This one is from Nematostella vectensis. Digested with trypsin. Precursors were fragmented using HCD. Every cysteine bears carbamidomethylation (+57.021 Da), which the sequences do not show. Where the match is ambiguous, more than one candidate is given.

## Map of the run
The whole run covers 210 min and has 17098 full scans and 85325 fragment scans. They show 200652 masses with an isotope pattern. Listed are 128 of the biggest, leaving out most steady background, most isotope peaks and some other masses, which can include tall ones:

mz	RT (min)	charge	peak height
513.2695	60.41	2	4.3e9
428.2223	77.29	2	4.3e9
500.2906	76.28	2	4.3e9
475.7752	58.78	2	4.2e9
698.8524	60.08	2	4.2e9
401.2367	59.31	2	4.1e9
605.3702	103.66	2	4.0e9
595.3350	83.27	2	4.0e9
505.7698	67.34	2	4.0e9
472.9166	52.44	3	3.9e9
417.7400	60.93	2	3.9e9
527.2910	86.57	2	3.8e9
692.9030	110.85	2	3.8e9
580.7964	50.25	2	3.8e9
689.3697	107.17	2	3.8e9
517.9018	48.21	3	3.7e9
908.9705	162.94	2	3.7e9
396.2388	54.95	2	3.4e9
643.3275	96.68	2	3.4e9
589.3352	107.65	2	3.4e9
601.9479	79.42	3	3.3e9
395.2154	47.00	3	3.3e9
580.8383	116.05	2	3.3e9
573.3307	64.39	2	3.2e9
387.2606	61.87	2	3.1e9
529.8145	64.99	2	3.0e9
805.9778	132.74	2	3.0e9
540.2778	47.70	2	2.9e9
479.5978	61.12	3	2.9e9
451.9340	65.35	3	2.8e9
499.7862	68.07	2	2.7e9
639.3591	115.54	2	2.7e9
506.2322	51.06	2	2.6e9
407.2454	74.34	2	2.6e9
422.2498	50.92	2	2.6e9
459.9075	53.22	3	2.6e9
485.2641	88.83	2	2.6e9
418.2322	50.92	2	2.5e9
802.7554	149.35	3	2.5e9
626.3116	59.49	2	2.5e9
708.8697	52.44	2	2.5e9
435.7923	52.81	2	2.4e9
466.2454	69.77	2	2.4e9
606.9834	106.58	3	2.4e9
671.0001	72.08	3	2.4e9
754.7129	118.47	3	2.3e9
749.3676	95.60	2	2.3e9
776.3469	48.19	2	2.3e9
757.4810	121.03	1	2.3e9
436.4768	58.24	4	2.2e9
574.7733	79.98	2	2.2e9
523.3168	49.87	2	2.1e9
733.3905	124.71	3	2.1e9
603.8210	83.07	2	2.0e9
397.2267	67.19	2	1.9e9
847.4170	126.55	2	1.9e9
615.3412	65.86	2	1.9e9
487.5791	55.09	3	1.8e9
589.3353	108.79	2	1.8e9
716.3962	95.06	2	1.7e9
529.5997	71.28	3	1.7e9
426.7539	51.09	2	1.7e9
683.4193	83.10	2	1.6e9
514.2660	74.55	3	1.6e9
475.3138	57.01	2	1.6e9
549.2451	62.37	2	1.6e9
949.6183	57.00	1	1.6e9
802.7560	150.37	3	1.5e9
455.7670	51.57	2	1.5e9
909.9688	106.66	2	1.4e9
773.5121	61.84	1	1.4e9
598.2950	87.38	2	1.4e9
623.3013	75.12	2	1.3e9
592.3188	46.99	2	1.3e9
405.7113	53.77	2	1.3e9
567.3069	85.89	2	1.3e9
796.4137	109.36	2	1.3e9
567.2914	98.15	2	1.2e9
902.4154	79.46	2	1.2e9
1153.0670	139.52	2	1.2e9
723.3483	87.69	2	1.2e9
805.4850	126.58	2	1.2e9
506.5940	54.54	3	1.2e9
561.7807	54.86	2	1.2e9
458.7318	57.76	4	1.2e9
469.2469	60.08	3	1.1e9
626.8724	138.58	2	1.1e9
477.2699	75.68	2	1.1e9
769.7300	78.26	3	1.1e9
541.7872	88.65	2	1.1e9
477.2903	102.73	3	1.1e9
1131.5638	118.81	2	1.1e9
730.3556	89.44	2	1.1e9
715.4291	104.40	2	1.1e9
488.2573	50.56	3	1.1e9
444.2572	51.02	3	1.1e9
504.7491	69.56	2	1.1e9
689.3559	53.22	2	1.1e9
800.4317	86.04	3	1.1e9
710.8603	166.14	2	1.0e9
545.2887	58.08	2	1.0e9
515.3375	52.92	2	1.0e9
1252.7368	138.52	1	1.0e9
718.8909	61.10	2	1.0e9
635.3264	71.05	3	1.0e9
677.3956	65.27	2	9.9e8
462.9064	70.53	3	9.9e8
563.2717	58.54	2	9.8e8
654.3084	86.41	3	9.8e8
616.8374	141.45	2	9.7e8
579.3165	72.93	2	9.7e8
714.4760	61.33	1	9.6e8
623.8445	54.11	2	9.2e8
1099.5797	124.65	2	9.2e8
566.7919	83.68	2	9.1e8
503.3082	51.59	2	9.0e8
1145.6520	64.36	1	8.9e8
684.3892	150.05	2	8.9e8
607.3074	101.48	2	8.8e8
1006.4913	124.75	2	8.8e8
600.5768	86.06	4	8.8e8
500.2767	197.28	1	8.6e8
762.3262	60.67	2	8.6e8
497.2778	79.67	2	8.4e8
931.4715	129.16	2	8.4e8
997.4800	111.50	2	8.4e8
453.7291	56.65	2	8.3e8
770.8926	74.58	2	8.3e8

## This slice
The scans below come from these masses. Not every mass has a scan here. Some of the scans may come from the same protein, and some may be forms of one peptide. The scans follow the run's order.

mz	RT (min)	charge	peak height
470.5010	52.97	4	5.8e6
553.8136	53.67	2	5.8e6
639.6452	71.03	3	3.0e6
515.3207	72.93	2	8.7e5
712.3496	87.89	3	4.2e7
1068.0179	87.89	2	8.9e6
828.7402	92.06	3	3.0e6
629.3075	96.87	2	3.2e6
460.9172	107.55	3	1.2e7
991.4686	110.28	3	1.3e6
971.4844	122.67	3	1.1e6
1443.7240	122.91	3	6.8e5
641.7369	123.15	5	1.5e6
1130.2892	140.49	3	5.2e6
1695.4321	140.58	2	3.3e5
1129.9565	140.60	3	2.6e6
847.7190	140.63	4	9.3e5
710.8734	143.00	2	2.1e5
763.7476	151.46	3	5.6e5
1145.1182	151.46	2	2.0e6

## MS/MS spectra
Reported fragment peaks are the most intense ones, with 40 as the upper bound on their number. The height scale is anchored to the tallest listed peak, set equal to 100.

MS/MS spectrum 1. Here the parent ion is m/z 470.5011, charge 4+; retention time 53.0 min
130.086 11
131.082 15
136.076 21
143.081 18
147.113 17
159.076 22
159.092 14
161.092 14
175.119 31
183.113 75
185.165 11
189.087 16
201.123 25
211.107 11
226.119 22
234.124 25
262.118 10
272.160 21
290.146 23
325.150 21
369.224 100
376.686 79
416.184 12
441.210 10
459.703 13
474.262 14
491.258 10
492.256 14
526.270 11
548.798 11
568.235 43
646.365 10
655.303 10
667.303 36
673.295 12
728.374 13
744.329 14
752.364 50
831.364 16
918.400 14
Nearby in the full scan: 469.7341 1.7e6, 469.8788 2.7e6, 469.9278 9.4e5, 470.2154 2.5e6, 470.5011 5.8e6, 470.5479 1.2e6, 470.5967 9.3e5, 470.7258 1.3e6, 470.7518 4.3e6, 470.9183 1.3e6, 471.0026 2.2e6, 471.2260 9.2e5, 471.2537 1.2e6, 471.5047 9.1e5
Hits: {"ASQTAPQVLFSHKDPPR": "highly likely"}
Source protein: Arp2/3 complex 34 kDa subunit (NEMVEDRAFT_v1g241492, A7RY65)
Fragment matches: a2 = 131.082 | b2 = 159.076 | y1 = 175.119 | y3 = 369.224 | b5-H2O = 441.210 | y12+++ = 474.262 | y8++ = 492.256 | y9++ = 548.798 | b7-NH3 = 667.303
Likely interfering peptide: EVNFSSAEEMHK, 3+, precursor 469.88. Ions: y1 = 147.113 | y5 = 673.295 | y6 = 744.329 | y7 = 831.364 | y8 = 918.400

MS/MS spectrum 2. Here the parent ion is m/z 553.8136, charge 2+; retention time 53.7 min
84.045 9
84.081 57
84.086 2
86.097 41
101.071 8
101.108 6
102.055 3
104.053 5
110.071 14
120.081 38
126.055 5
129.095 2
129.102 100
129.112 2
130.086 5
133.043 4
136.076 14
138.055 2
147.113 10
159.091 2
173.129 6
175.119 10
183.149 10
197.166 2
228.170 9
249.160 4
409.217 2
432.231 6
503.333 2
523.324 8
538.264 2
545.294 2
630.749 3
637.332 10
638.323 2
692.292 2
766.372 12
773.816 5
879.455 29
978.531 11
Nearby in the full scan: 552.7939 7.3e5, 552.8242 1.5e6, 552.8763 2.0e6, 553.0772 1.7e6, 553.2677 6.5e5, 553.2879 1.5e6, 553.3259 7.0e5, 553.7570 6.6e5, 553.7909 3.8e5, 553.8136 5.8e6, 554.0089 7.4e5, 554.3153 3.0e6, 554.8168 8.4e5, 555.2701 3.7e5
Hits: {"KVIEVESFR": "almost certain"}
Source protein: DUF3456 domain-containing protein (NEMVEDRAFT_v1g97340, A7RY51)
Fragment matches: immonium E-H2O = 84.045 | immonium K-NH3 = 84.081 | immonium L/I = 86.097 | a1 = 101.108 | immonium E = 102.055 | immonium F = 120.081 | immonium R = 129.112 | y1 = 175.119 | b2 = 228.170 | y3 = 409.217 | y4 = 538.264 | p-NH3++ = 545.294 | y5 = 637.332 | y6 = 766.372 | y7 = 879.455 | y8 = 978.531

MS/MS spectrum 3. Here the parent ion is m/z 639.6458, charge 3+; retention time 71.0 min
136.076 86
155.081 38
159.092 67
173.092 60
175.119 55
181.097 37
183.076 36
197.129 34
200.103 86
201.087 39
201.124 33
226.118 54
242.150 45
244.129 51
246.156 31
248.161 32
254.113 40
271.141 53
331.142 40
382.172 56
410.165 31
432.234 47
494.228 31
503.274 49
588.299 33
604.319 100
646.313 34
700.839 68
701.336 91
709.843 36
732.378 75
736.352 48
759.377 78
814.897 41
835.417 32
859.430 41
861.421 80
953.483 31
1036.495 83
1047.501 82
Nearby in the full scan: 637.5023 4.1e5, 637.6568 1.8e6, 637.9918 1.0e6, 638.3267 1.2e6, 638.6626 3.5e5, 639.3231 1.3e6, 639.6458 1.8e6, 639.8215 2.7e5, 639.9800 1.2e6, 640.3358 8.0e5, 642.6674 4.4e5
Hits: {"EAAQVQDKWEQTAWAR": "almost certain"}
Source protein: Large ribosomal subunit protein eL14 (NEMVEDRAFT_v1g244001, A7SAM6)
Fragment matches: immonium W = 159.092 | a2 = 173.092 | y1 = 175.119 | b2-H2O = 183.076 | internal-AQ = 200.103 | b2 = 201.087 | a3 = 244.129 | y2 = 246.156 | b3-H2O = 254.113 | internal-AAQ = 271.141 | b4-H2O = 382.172 | y3 = 432.234 | y4 = 503.274 | y9++ = 588.299 | y5 = 604.319 | y11-H2O++ = 700.839 | y11-NH3++ = 701.336 | y11++ = 709.843 | y6 = 732.378 | y12++ = 759.377 | y13-NH3++ = 814.897 | y7 = 861.421 | y8 = 1047.501

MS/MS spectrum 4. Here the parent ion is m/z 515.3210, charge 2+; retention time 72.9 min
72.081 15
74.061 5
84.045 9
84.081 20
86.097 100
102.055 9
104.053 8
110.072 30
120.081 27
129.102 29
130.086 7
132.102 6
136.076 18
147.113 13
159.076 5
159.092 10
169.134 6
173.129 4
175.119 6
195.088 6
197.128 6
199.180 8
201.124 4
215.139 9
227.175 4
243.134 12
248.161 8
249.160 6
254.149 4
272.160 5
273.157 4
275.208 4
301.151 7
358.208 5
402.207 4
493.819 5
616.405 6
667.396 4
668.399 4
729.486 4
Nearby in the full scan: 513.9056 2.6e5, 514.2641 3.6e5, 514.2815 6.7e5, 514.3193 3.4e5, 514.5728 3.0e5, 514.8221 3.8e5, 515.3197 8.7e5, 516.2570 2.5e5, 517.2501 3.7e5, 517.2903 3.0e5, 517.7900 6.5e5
Hits: {"[Carbamyl]-SGLLLVEKK": "about even"}
Source protein: Caprin-1 dimerization domain-containing protein (NEMVEDRAFT_v1g245801, A7SK30), if the peptide is right
Fragment matches: immonium V = 72.081 | immonium E-H2O = 84.045 | immonium K-NH3 = 84.081 | immonium L/I = 86.097 | immonium E = 102.055 | y1-H2O = 129.102 | y1-NH3 = 130.086 | y1 = 147.113 | a3 = 273.157 | y2 = 275.208 | b3 = 301.151 | y5 = 616.405 | y6 = 729.486

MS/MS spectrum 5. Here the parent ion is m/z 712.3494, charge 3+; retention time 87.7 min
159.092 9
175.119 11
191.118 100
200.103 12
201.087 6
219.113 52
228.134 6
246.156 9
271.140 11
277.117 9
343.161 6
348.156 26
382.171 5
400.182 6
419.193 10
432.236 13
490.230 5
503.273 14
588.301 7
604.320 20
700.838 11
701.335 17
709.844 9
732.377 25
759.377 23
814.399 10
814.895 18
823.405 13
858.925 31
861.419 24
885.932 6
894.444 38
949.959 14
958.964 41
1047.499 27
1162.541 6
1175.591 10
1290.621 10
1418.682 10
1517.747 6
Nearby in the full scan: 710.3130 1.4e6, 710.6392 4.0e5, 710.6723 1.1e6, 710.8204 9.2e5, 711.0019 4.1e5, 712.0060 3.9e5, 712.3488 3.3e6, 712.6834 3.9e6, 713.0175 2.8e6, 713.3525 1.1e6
Relative to scan 3, the neutral mass is about 218.11 Da heavier. Recurring here: scan 3's y4, y5, y6, y7, y8, y9++, y11++ and y12++. Shifted by that mass: scan 3's b2 to 419.193 (b4 here).
Hits: {"AFEAAQVQDKWEQTAWAR": "almost certain"}
Source protein: Large ribosomal subunit protein eL14 (NEMVEDRAFT_v1g244001, A7SAM6)
Fragment matches: immonium W = 159.092 | y1 = 175.119 | a2 = 191.118 | internal-AQ = 200.103 | internal-EA = 201.087 | b2 = 219.113 | internal-QV = 228.134 | y2 = 246.156 | internal-AAQ = 271.140 | internal-FE = 277.117 | internal-VQD = 343.161 | b3 = 348.156 | internal-EAAQ = 400.182 | b4 = 419.193 | y3 = 432.236 | b5 = 490.230 | y4 = 503.273 | y9++ = 588.301 | y5 = 604.320 | y11-H2O++ = 700.838 | y11-NH3++ = 701.335 | y11++ = 709.844 | y6 = 732.377 | y12++ = 759.377 | y13-H2O++ = 814.399 | y13-NH3++ = 814.895 | y13++ = 823.405 | y14++ = 858.925 | y7 = 861.419 | y15-NH3++ = 885.932 | y15++ = 894.444 | y16-H2O++ = 949.959 | y16++ = 958.964 | y8 = 1047.499 | y9 = 1175.591 | y10 = 1290.621 | y11 = 1418.682 | y12 = 1517.747

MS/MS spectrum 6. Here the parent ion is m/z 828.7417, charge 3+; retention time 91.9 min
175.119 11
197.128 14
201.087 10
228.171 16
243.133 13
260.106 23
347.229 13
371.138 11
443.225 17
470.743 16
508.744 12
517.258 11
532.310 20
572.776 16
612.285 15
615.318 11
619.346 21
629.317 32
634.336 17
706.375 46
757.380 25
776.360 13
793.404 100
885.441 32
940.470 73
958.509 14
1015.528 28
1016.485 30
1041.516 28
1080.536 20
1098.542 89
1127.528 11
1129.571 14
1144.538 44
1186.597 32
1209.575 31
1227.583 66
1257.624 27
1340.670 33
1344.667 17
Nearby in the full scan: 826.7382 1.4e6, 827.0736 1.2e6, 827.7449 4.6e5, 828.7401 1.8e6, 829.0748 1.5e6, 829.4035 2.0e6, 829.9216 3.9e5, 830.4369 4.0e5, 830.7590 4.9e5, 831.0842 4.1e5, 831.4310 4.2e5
Hits: not identified

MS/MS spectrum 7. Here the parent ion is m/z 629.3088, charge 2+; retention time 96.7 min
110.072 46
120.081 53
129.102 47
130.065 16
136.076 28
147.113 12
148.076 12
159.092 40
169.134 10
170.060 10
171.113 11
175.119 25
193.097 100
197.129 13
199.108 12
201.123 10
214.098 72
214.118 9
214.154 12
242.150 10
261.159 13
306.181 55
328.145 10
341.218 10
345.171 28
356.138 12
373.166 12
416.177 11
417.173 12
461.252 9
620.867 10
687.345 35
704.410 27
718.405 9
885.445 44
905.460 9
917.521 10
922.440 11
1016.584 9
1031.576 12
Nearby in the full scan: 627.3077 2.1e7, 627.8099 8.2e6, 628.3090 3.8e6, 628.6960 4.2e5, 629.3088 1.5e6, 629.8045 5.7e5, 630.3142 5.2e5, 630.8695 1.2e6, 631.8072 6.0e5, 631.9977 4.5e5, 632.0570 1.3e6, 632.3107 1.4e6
Hits: unidentified

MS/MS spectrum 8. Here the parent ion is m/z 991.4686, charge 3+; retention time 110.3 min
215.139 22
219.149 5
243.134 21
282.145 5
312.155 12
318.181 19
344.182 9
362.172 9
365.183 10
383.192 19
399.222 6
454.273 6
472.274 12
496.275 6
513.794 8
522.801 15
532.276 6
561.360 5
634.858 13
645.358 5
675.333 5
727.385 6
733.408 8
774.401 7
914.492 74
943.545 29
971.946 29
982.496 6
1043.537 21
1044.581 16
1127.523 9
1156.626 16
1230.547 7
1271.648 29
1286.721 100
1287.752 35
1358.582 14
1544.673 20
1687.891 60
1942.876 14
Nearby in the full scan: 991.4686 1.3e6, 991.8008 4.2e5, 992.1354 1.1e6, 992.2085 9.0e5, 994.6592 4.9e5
Hits: {"ELSALSNDSIPTTVWACGNNDSWGHLK": "highly likely"}
Source protein: Sorting nexin-8 (NEMVEDRAFT_v1g248001, A7SXR2)
Fragment matches: a2 = 215.139 | b2 = 243.134 | b3-H2O = 312.155 | b4-H2O = 383.192 | internal-SIPT = 399.222 | y4 = 454.273 | b5-H2O = 496.275 | y6 = 727.385 | y17++ = 971.946 | y10 = 1127.523 | y12 = 1358.582 | y13 = 1544.673 | y17 = 1942.876

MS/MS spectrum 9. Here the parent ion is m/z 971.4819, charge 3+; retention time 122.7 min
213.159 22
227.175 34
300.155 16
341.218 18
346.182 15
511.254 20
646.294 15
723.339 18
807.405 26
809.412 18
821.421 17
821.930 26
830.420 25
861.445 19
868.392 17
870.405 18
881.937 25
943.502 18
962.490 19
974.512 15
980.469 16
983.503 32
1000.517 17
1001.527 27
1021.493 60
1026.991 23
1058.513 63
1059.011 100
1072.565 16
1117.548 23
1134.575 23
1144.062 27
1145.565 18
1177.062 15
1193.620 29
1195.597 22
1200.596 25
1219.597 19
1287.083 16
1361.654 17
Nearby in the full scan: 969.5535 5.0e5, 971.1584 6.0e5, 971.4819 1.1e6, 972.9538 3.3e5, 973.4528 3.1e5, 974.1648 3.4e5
Hits: {"LILAQYDEN[Deamidated]QKFEEESLCAAIEGLK": "less likely", "LILAQYDENQKFEEESLCAAIEGLK picked at isotope +1": "less likely", "LILAQ[Deamidated]YDENQKFEEESLCAAIEGLK": "less likely", "LILAQYDENQ[Deamidated]KFEEESLCAAIEGLK": "less likely"}
Source protein: RPA-interacting protein (NEMVEDRAFT_v1g174335, A7SU16), if the peptide is right
Fragment matches for the first candidate: b2 = 227.175 | y8 = 861.445 | y22++ = 1287.083

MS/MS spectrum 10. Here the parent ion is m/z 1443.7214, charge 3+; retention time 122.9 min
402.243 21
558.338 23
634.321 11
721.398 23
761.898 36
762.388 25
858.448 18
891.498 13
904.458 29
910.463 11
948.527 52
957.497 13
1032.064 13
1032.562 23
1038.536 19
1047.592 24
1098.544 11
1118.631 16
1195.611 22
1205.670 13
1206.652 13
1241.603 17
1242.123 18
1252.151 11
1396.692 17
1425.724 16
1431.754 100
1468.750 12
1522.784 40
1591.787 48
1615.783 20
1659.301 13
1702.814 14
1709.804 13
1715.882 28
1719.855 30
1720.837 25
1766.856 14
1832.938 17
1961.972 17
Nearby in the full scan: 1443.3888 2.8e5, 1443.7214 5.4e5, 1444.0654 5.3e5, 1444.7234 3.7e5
Hits: {"NIYKDYITSPEDGYDVSLLFDLEN[Deamidated]PPPESEREQVINK picked at isotope +1": "about even"}
Source protein: Arp2/3 complex 34 kDa subunit (NEMVEDRAFT_v1g241492, A7RY65), if the peptide is right
Fragment matches: b5 = 634.321 | y13++ = 761.898 | b7 = 910.463 | b9 = 1098.544 | b10 = 1195.611 | y12 = 1425.724 | y13 = 1522.784 | y28++ = 1615.783 | y29++ = 1659.301 | y30++ = 1709.804 | y15 = 1766.856

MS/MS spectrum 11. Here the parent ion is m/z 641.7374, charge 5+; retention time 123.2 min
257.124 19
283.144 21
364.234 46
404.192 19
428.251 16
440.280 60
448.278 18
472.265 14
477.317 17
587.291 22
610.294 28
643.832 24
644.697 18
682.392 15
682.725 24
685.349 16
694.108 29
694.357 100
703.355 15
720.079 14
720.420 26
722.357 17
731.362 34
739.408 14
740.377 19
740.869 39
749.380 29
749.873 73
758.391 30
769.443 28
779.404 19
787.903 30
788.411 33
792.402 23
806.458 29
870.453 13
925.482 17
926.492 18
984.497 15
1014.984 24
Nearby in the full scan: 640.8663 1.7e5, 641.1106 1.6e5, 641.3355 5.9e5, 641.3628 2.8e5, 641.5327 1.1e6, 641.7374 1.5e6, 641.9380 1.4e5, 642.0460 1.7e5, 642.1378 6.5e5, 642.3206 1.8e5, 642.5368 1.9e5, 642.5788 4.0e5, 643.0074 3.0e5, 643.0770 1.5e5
Hits: {"LIHIFDMNKDFSLIQTLDDHSASITSIK picked at isotope +2": "almost certain"}
Source protein: Uncharacterized protein (NEMVEDRAFT_v1g197947, A7RJA9)
Fragment matches: b3 = 364.234 | y4 = 448.278 | y9++ = 472.265 | b4 = 477.317 | y11++ = 587.291 | y12++ = 643.832 | y13-H2O++ = 685.349 | y13++ = 694.357 | b12-H2O++ = 722.357 | b12++ = 731.362 | b6 = 739.408 | y14-H2O++ = 749.380 | y14-NH3++ = 749.873 | y14++ = 758.391 | b13++ = 787.903 | b13++ isotope = 788.411 | y8 = 806.458 | b7 = 870.453 | y9-NH3 = 926.492 | b8 = 984.497

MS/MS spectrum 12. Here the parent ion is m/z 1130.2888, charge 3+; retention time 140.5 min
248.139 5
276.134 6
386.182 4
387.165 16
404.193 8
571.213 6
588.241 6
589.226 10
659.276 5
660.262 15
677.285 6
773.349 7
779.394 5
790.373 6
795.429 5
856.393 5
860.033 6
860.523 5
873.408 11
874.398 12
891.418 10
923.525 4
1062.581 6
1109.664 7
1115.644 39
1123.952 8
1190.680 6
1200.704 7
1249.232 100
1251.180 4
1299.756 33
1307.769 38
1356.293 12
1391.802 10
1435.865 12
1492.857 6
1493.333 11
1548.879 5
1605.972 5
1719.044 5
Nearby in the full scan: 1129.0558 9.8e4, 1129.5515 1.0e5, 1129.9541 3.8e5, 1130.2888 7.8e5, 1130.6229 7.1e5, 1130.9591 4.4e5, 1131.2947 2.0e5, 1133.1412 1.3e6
Hits: {"QFQSDALTPGLPGLEDLGIKPTPLGAEAIAVLR picked at isotope +1": "highly likely"}
Source protein: NADH dehydrogenase [ubiquinone] 1 alpha subcomplex subunit 9, mitochondrial (NEMVEDRAFT_v1g246453, A7SNV3)
Fragment matches: a2 = 248.139 | b2 = 276.134 | b3-H2O = 386.182 | b3-NH3 = 387.165 | b3 = 404.193 | b5-H2O = 588.241 | b5-NH3 = 589.226 | b6-H2O = 659.276 | b6-NH3 = 660.262 | b6 = 677.285 | b7-NH3 = 773.349 | b7 = 790.373 | y17++ = 860.033 | b8-H2O = 873.408 | b8-NH3 = 874.398 | b8 = 891.418 | y11 = 1109.664 | y22++ = 1115.644 | p-H2O+++ = 1123.952 | y24++ = 1200.704 | y25++ = 1249.232 | y26++ = 1299.756 | y13 = 1307.769 | y27++ = 1356.293 | y28++ = 1391.802 | y14 = 1435.865 | y30++ = 1492.857 | y16 = 1605.972 | y17 = 1719.044

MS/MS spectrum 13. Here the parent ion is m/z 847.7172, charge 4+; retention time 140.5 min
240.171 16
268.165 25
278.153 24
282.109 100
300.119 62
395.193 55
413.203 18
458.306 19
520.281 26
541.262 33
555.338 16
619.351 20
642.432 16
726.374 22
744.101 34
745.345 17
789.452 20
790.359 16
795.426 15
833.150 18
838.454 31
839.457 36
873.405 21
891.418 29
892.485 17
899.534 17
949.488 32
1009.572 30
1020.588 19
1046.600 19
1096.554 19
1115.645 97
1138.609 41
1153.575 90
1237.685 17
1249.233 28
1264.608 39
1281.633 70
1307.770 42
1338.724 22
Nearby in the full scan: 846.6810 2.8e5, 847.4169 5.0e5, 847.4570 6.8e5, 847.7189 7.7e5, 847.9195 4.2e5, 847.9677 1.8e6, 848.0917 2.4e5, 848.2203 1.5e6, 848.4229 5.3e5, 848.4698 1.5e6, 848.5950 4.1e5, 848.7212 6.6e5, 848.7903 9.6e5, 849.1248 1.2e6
Hits: {"QFQSDALTPGLPGLEDLGIKPTPLGAEAIAVLR": "highly likely"}
Source protein: NADH dehydrogenase [ubiquinone] 1 alpha subcomplex subunit 9, mitochondrial (NEMVEDRAFT_v1g246453, A7SNV3)
Fragment matches: internal-PGL = 268.165 | y4 = 458.306 | y11++ = 555.338 | y6 = 642.432 | y22+++ = 744.101 | b7 = 790.359 | y25+++ = 833.150 | b8-H2O = 873.405 | b8 = 891.418 | y9 = 899.534 | y22++ = 1115.645 | y25++ = 1249.233 | y13 = 1307.770
Likely interfering peptide: DPSIQGFCGIVEIMK, 2+, precursor 847.42. Ions: y2 = 278.153 | b3 = 300.119 | b4 = 413.203 | y4 = 520.281 | b5 = 541.262 | y5 = 619.351 | y7 = 789.452 | y8 = 949.488 | y9 = 1096.554 | y10 = 1153.575 | y11 = 1281.633

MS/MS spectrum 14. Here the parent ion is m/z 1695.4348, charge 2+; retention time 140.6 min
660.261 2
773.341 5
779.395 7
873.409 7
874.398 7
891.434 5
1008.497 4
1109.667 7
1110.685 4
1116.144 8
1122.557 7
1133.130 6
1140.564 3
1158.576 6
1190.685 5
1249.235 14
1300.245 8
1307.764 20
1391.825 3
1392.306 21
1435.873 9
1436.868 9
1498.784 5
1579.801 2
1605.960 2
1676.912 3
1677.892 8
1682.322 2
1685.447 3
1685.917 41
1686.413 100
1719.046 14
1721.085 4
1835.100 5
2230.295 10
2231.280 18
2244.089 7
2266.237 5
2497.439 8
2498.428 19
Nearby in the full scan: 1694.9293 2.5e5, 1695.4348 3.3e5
Hits: {"QFQSDALTPGLPGLEDLGIKPTPLGAEAIAVLR picked at isotope +2": "highly likely"}
Source protein: NADH dehydrogenase [ubiquinone] 1 alpha subcomplex subunit 9, mitochondrial (NEMVEDRAFT_v1g246453, A7SNV3)
Fragment matches: b6-NH3 = 660.261 | b7-NH3 = 773.341 | b8-H2O = 873.409 | b8-NH3 = 874.398 | b8 = 891.434 | y11 = 1109.667 | b11-H2O = 1140.564 | b11 = 1158.576 | y25++ = 1249.235 | y13 = 1307.764 | y28++ = 1391.825 | y14 = 1435.873 | y14 isotope = 1436.868 | y16 = 1605.960 | p-H2O++ = 1685.447 | p-NH3++ = 1685.917 | p-NH3++ isotope = 1686.413 | y17 = 1719.046 | y22 = 2230.295 | y22 isotope = 2231.280 | y25 = 2497.439 | y25 isotope = 2498.428

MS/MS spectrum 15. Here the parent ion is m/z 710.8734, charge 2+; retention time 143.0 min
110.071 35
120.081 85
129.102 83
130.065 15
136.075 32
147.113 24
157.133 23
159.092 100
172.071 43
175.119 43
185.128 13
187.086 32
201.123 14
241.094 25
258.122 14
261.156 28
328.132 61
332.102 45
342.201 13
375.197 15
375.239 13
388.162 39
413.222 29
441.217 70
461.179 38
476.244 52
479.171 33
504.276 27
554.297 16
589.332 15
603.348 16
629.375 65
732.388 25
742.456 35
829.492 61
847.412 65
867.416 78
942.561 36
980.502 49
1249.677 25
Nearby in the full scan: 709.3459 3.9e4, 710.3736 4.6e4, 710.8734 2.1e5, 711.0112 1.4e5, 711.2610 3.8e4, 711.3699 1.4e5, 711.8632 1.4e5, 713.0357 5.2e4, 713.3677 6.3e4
Hits: unknown

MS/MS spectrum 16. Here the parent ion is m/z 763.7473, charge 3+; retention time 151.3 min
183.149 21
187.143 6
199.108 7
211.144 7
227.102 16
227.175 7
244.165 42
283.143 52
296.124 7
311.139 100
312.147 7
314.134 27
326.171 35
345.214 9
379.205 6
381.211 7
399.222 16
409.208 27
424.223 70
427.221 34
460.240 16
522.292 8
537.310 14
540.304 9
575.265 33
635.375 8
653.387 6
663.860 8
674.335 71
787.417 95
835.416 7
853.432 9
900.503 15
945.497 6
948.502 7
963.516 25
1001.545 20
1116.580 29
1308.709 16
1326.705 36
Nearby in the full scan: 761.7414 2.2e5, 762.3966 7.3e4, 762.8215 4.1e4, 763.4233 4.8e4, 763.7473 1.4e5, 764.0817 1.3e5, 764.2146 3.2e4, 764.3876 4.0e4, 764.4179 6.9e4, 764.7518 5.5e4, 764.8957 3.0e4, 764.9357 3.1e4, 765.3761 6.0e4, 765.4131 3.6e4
Hits: {"YFILPESLPLDTLLVDDTPK": "almost certain"}
Source protein: Small nuclear ribonucleoprotein Sm D1 (NEMVEDRAFT_v1g223956, A7T8X0)
Fragment matches: internal-LP-CO = 183.149 | internal-TP = 199.108 | internal-LP = 211.144 | internal-PE = 227.102 | internal-IL = 227.175 | y2 = 244.165 | a2 = 283.143 | internal-PES-H2O = 296.124 | b2 = 311.139 | internal-PES = 314.134 | internal-PLD = 326.171 | y3 = 345.214 | b3 = 424.223 | internal-LPES = 427.221 | y4 = 460.240 | b4 = 537.310 | internal-PLDTL = 540.304 | y5 = 575.265 | internal-PLDTLL = 653.387 | y12++ = 663.860 | y6 = 674.335 | y7 = 787.417 | y8 = 900.503 | b8-H2O = 945.497 | b8 = 963.516 | y9 = 1001.545 | y10 = 1116.580 | y12-H2O = 1308.709 | y12 = 1326.705

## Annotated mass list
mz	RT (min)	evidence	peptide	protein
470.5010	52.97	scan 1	ASQTAPQVLFSHKDPPR	Arp2/3 complex 34 kDa subunit (A7RY65)
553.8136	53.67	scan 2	KVIEVESFR	DUF3456 domain-containing protein (A7RY51)
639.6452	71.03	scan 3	EAAQVQDKWEQTAWAR	Large ribosomal subunit protein eL14 (A7SAM6)
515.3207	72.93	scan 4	[Carbamyl]-SGLLLVEKK (only a guess)	Caprin-1 dimerization domain-containing protein (A7SK30), if the peptide is right
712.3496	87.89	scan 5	AFEAAQVQDKWEQTAWAR	Large ribosomal subunit protein eL14 (A7SAM6)
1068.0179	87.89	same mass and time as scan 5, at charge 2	AFEAAQVQDKWEQTAWAR	Large ribosomal subunit protein eL14 (A7SAM6)
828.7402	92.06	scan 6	unassigned	-
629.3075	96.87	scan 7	unassigned	-
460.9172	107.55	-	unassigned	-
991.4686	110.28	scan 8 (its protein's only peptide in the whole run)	ELSALSNDSIPTTVWACGNNDSWGHLK	Sorting nexin-8 (A7SXR2) (rests on one peptide)
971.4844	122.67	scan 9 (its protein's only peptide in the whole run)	LILAQYDEN[Deamidated]QKFEEESLCAAIEGLK (only a guess)	RPA-interacting protein (A7SU16), if the peptide is right (rests on one peptide)
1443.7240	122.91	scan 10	NIYKDYITSPEDGYDVSLLFDLEN[Deamidated]PPPESEREQVINK picked at isotope +1 (uncertain)	Arp2/3 complex 34 kDa subunit (A7RY65), if the peptide is right
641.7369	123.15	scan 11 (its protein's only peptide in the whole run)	LIHIFDMNKDFSLIQTLDDHSASITSIK picked at isotope +2	Uncharacterized protein (A7RJA9) (rests on one peptide)
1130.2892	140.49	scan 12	QFQSDALTPGLPGLEDLGIKPTPLGAEAIAVLR picked at isotope +1	NADH dehydrogenase [ubiquinone] 1 alpha subcomplex subunit 9, mitochondrial (A7SNV3)
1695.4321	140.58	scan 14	QFQSDALTPGLPGLEDLGIKPTPLGAEAIAVLR picked at isotope +2	NADH dehydrogenase [ubiquinone] 1 alpha subcomplex subunit 9, mitochondrial (A7SNV3)
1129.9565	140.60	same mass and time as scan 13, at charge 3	QFQSDALTPGLPGLEDLGIKPTPLGAEAIAVLR	NADH dehydrogenase [ubiquinone] 1 alpha subcomplex subunit 9, mitochondrial (A7SNV3)
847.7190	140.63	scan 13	QFQSDALTPGLPGLEDLGIKPTPLGAEAIAVLR	NADH dehydrogenase [ubiquinone] 1 alpha subcomplex subunit 9, mitochondrial (A7SNV3)
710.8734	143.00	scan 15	unassigned	-
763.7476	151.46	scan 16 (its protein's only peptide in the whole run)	YFILPESLPLDTLLVDDTPK	Small nuclear ribonucleoprotein Sm D1 (A7T8X0) (rests on one peptide)
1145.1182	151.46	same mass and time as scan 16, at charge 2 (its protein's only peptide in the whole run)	YFILPESLPLDTLLVDDTPK	Small nuclear ribonucleoprotein Sm D1 (A7T8X0) (rests on one peptide)

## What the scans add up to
- Scans 3 and 5: 2 peptides of Large ribosomal subunit protein eL14 (NEMVEDRAFT_v1g244001, A7SAM6). These scans cover residues 76-93 of its 136 residues.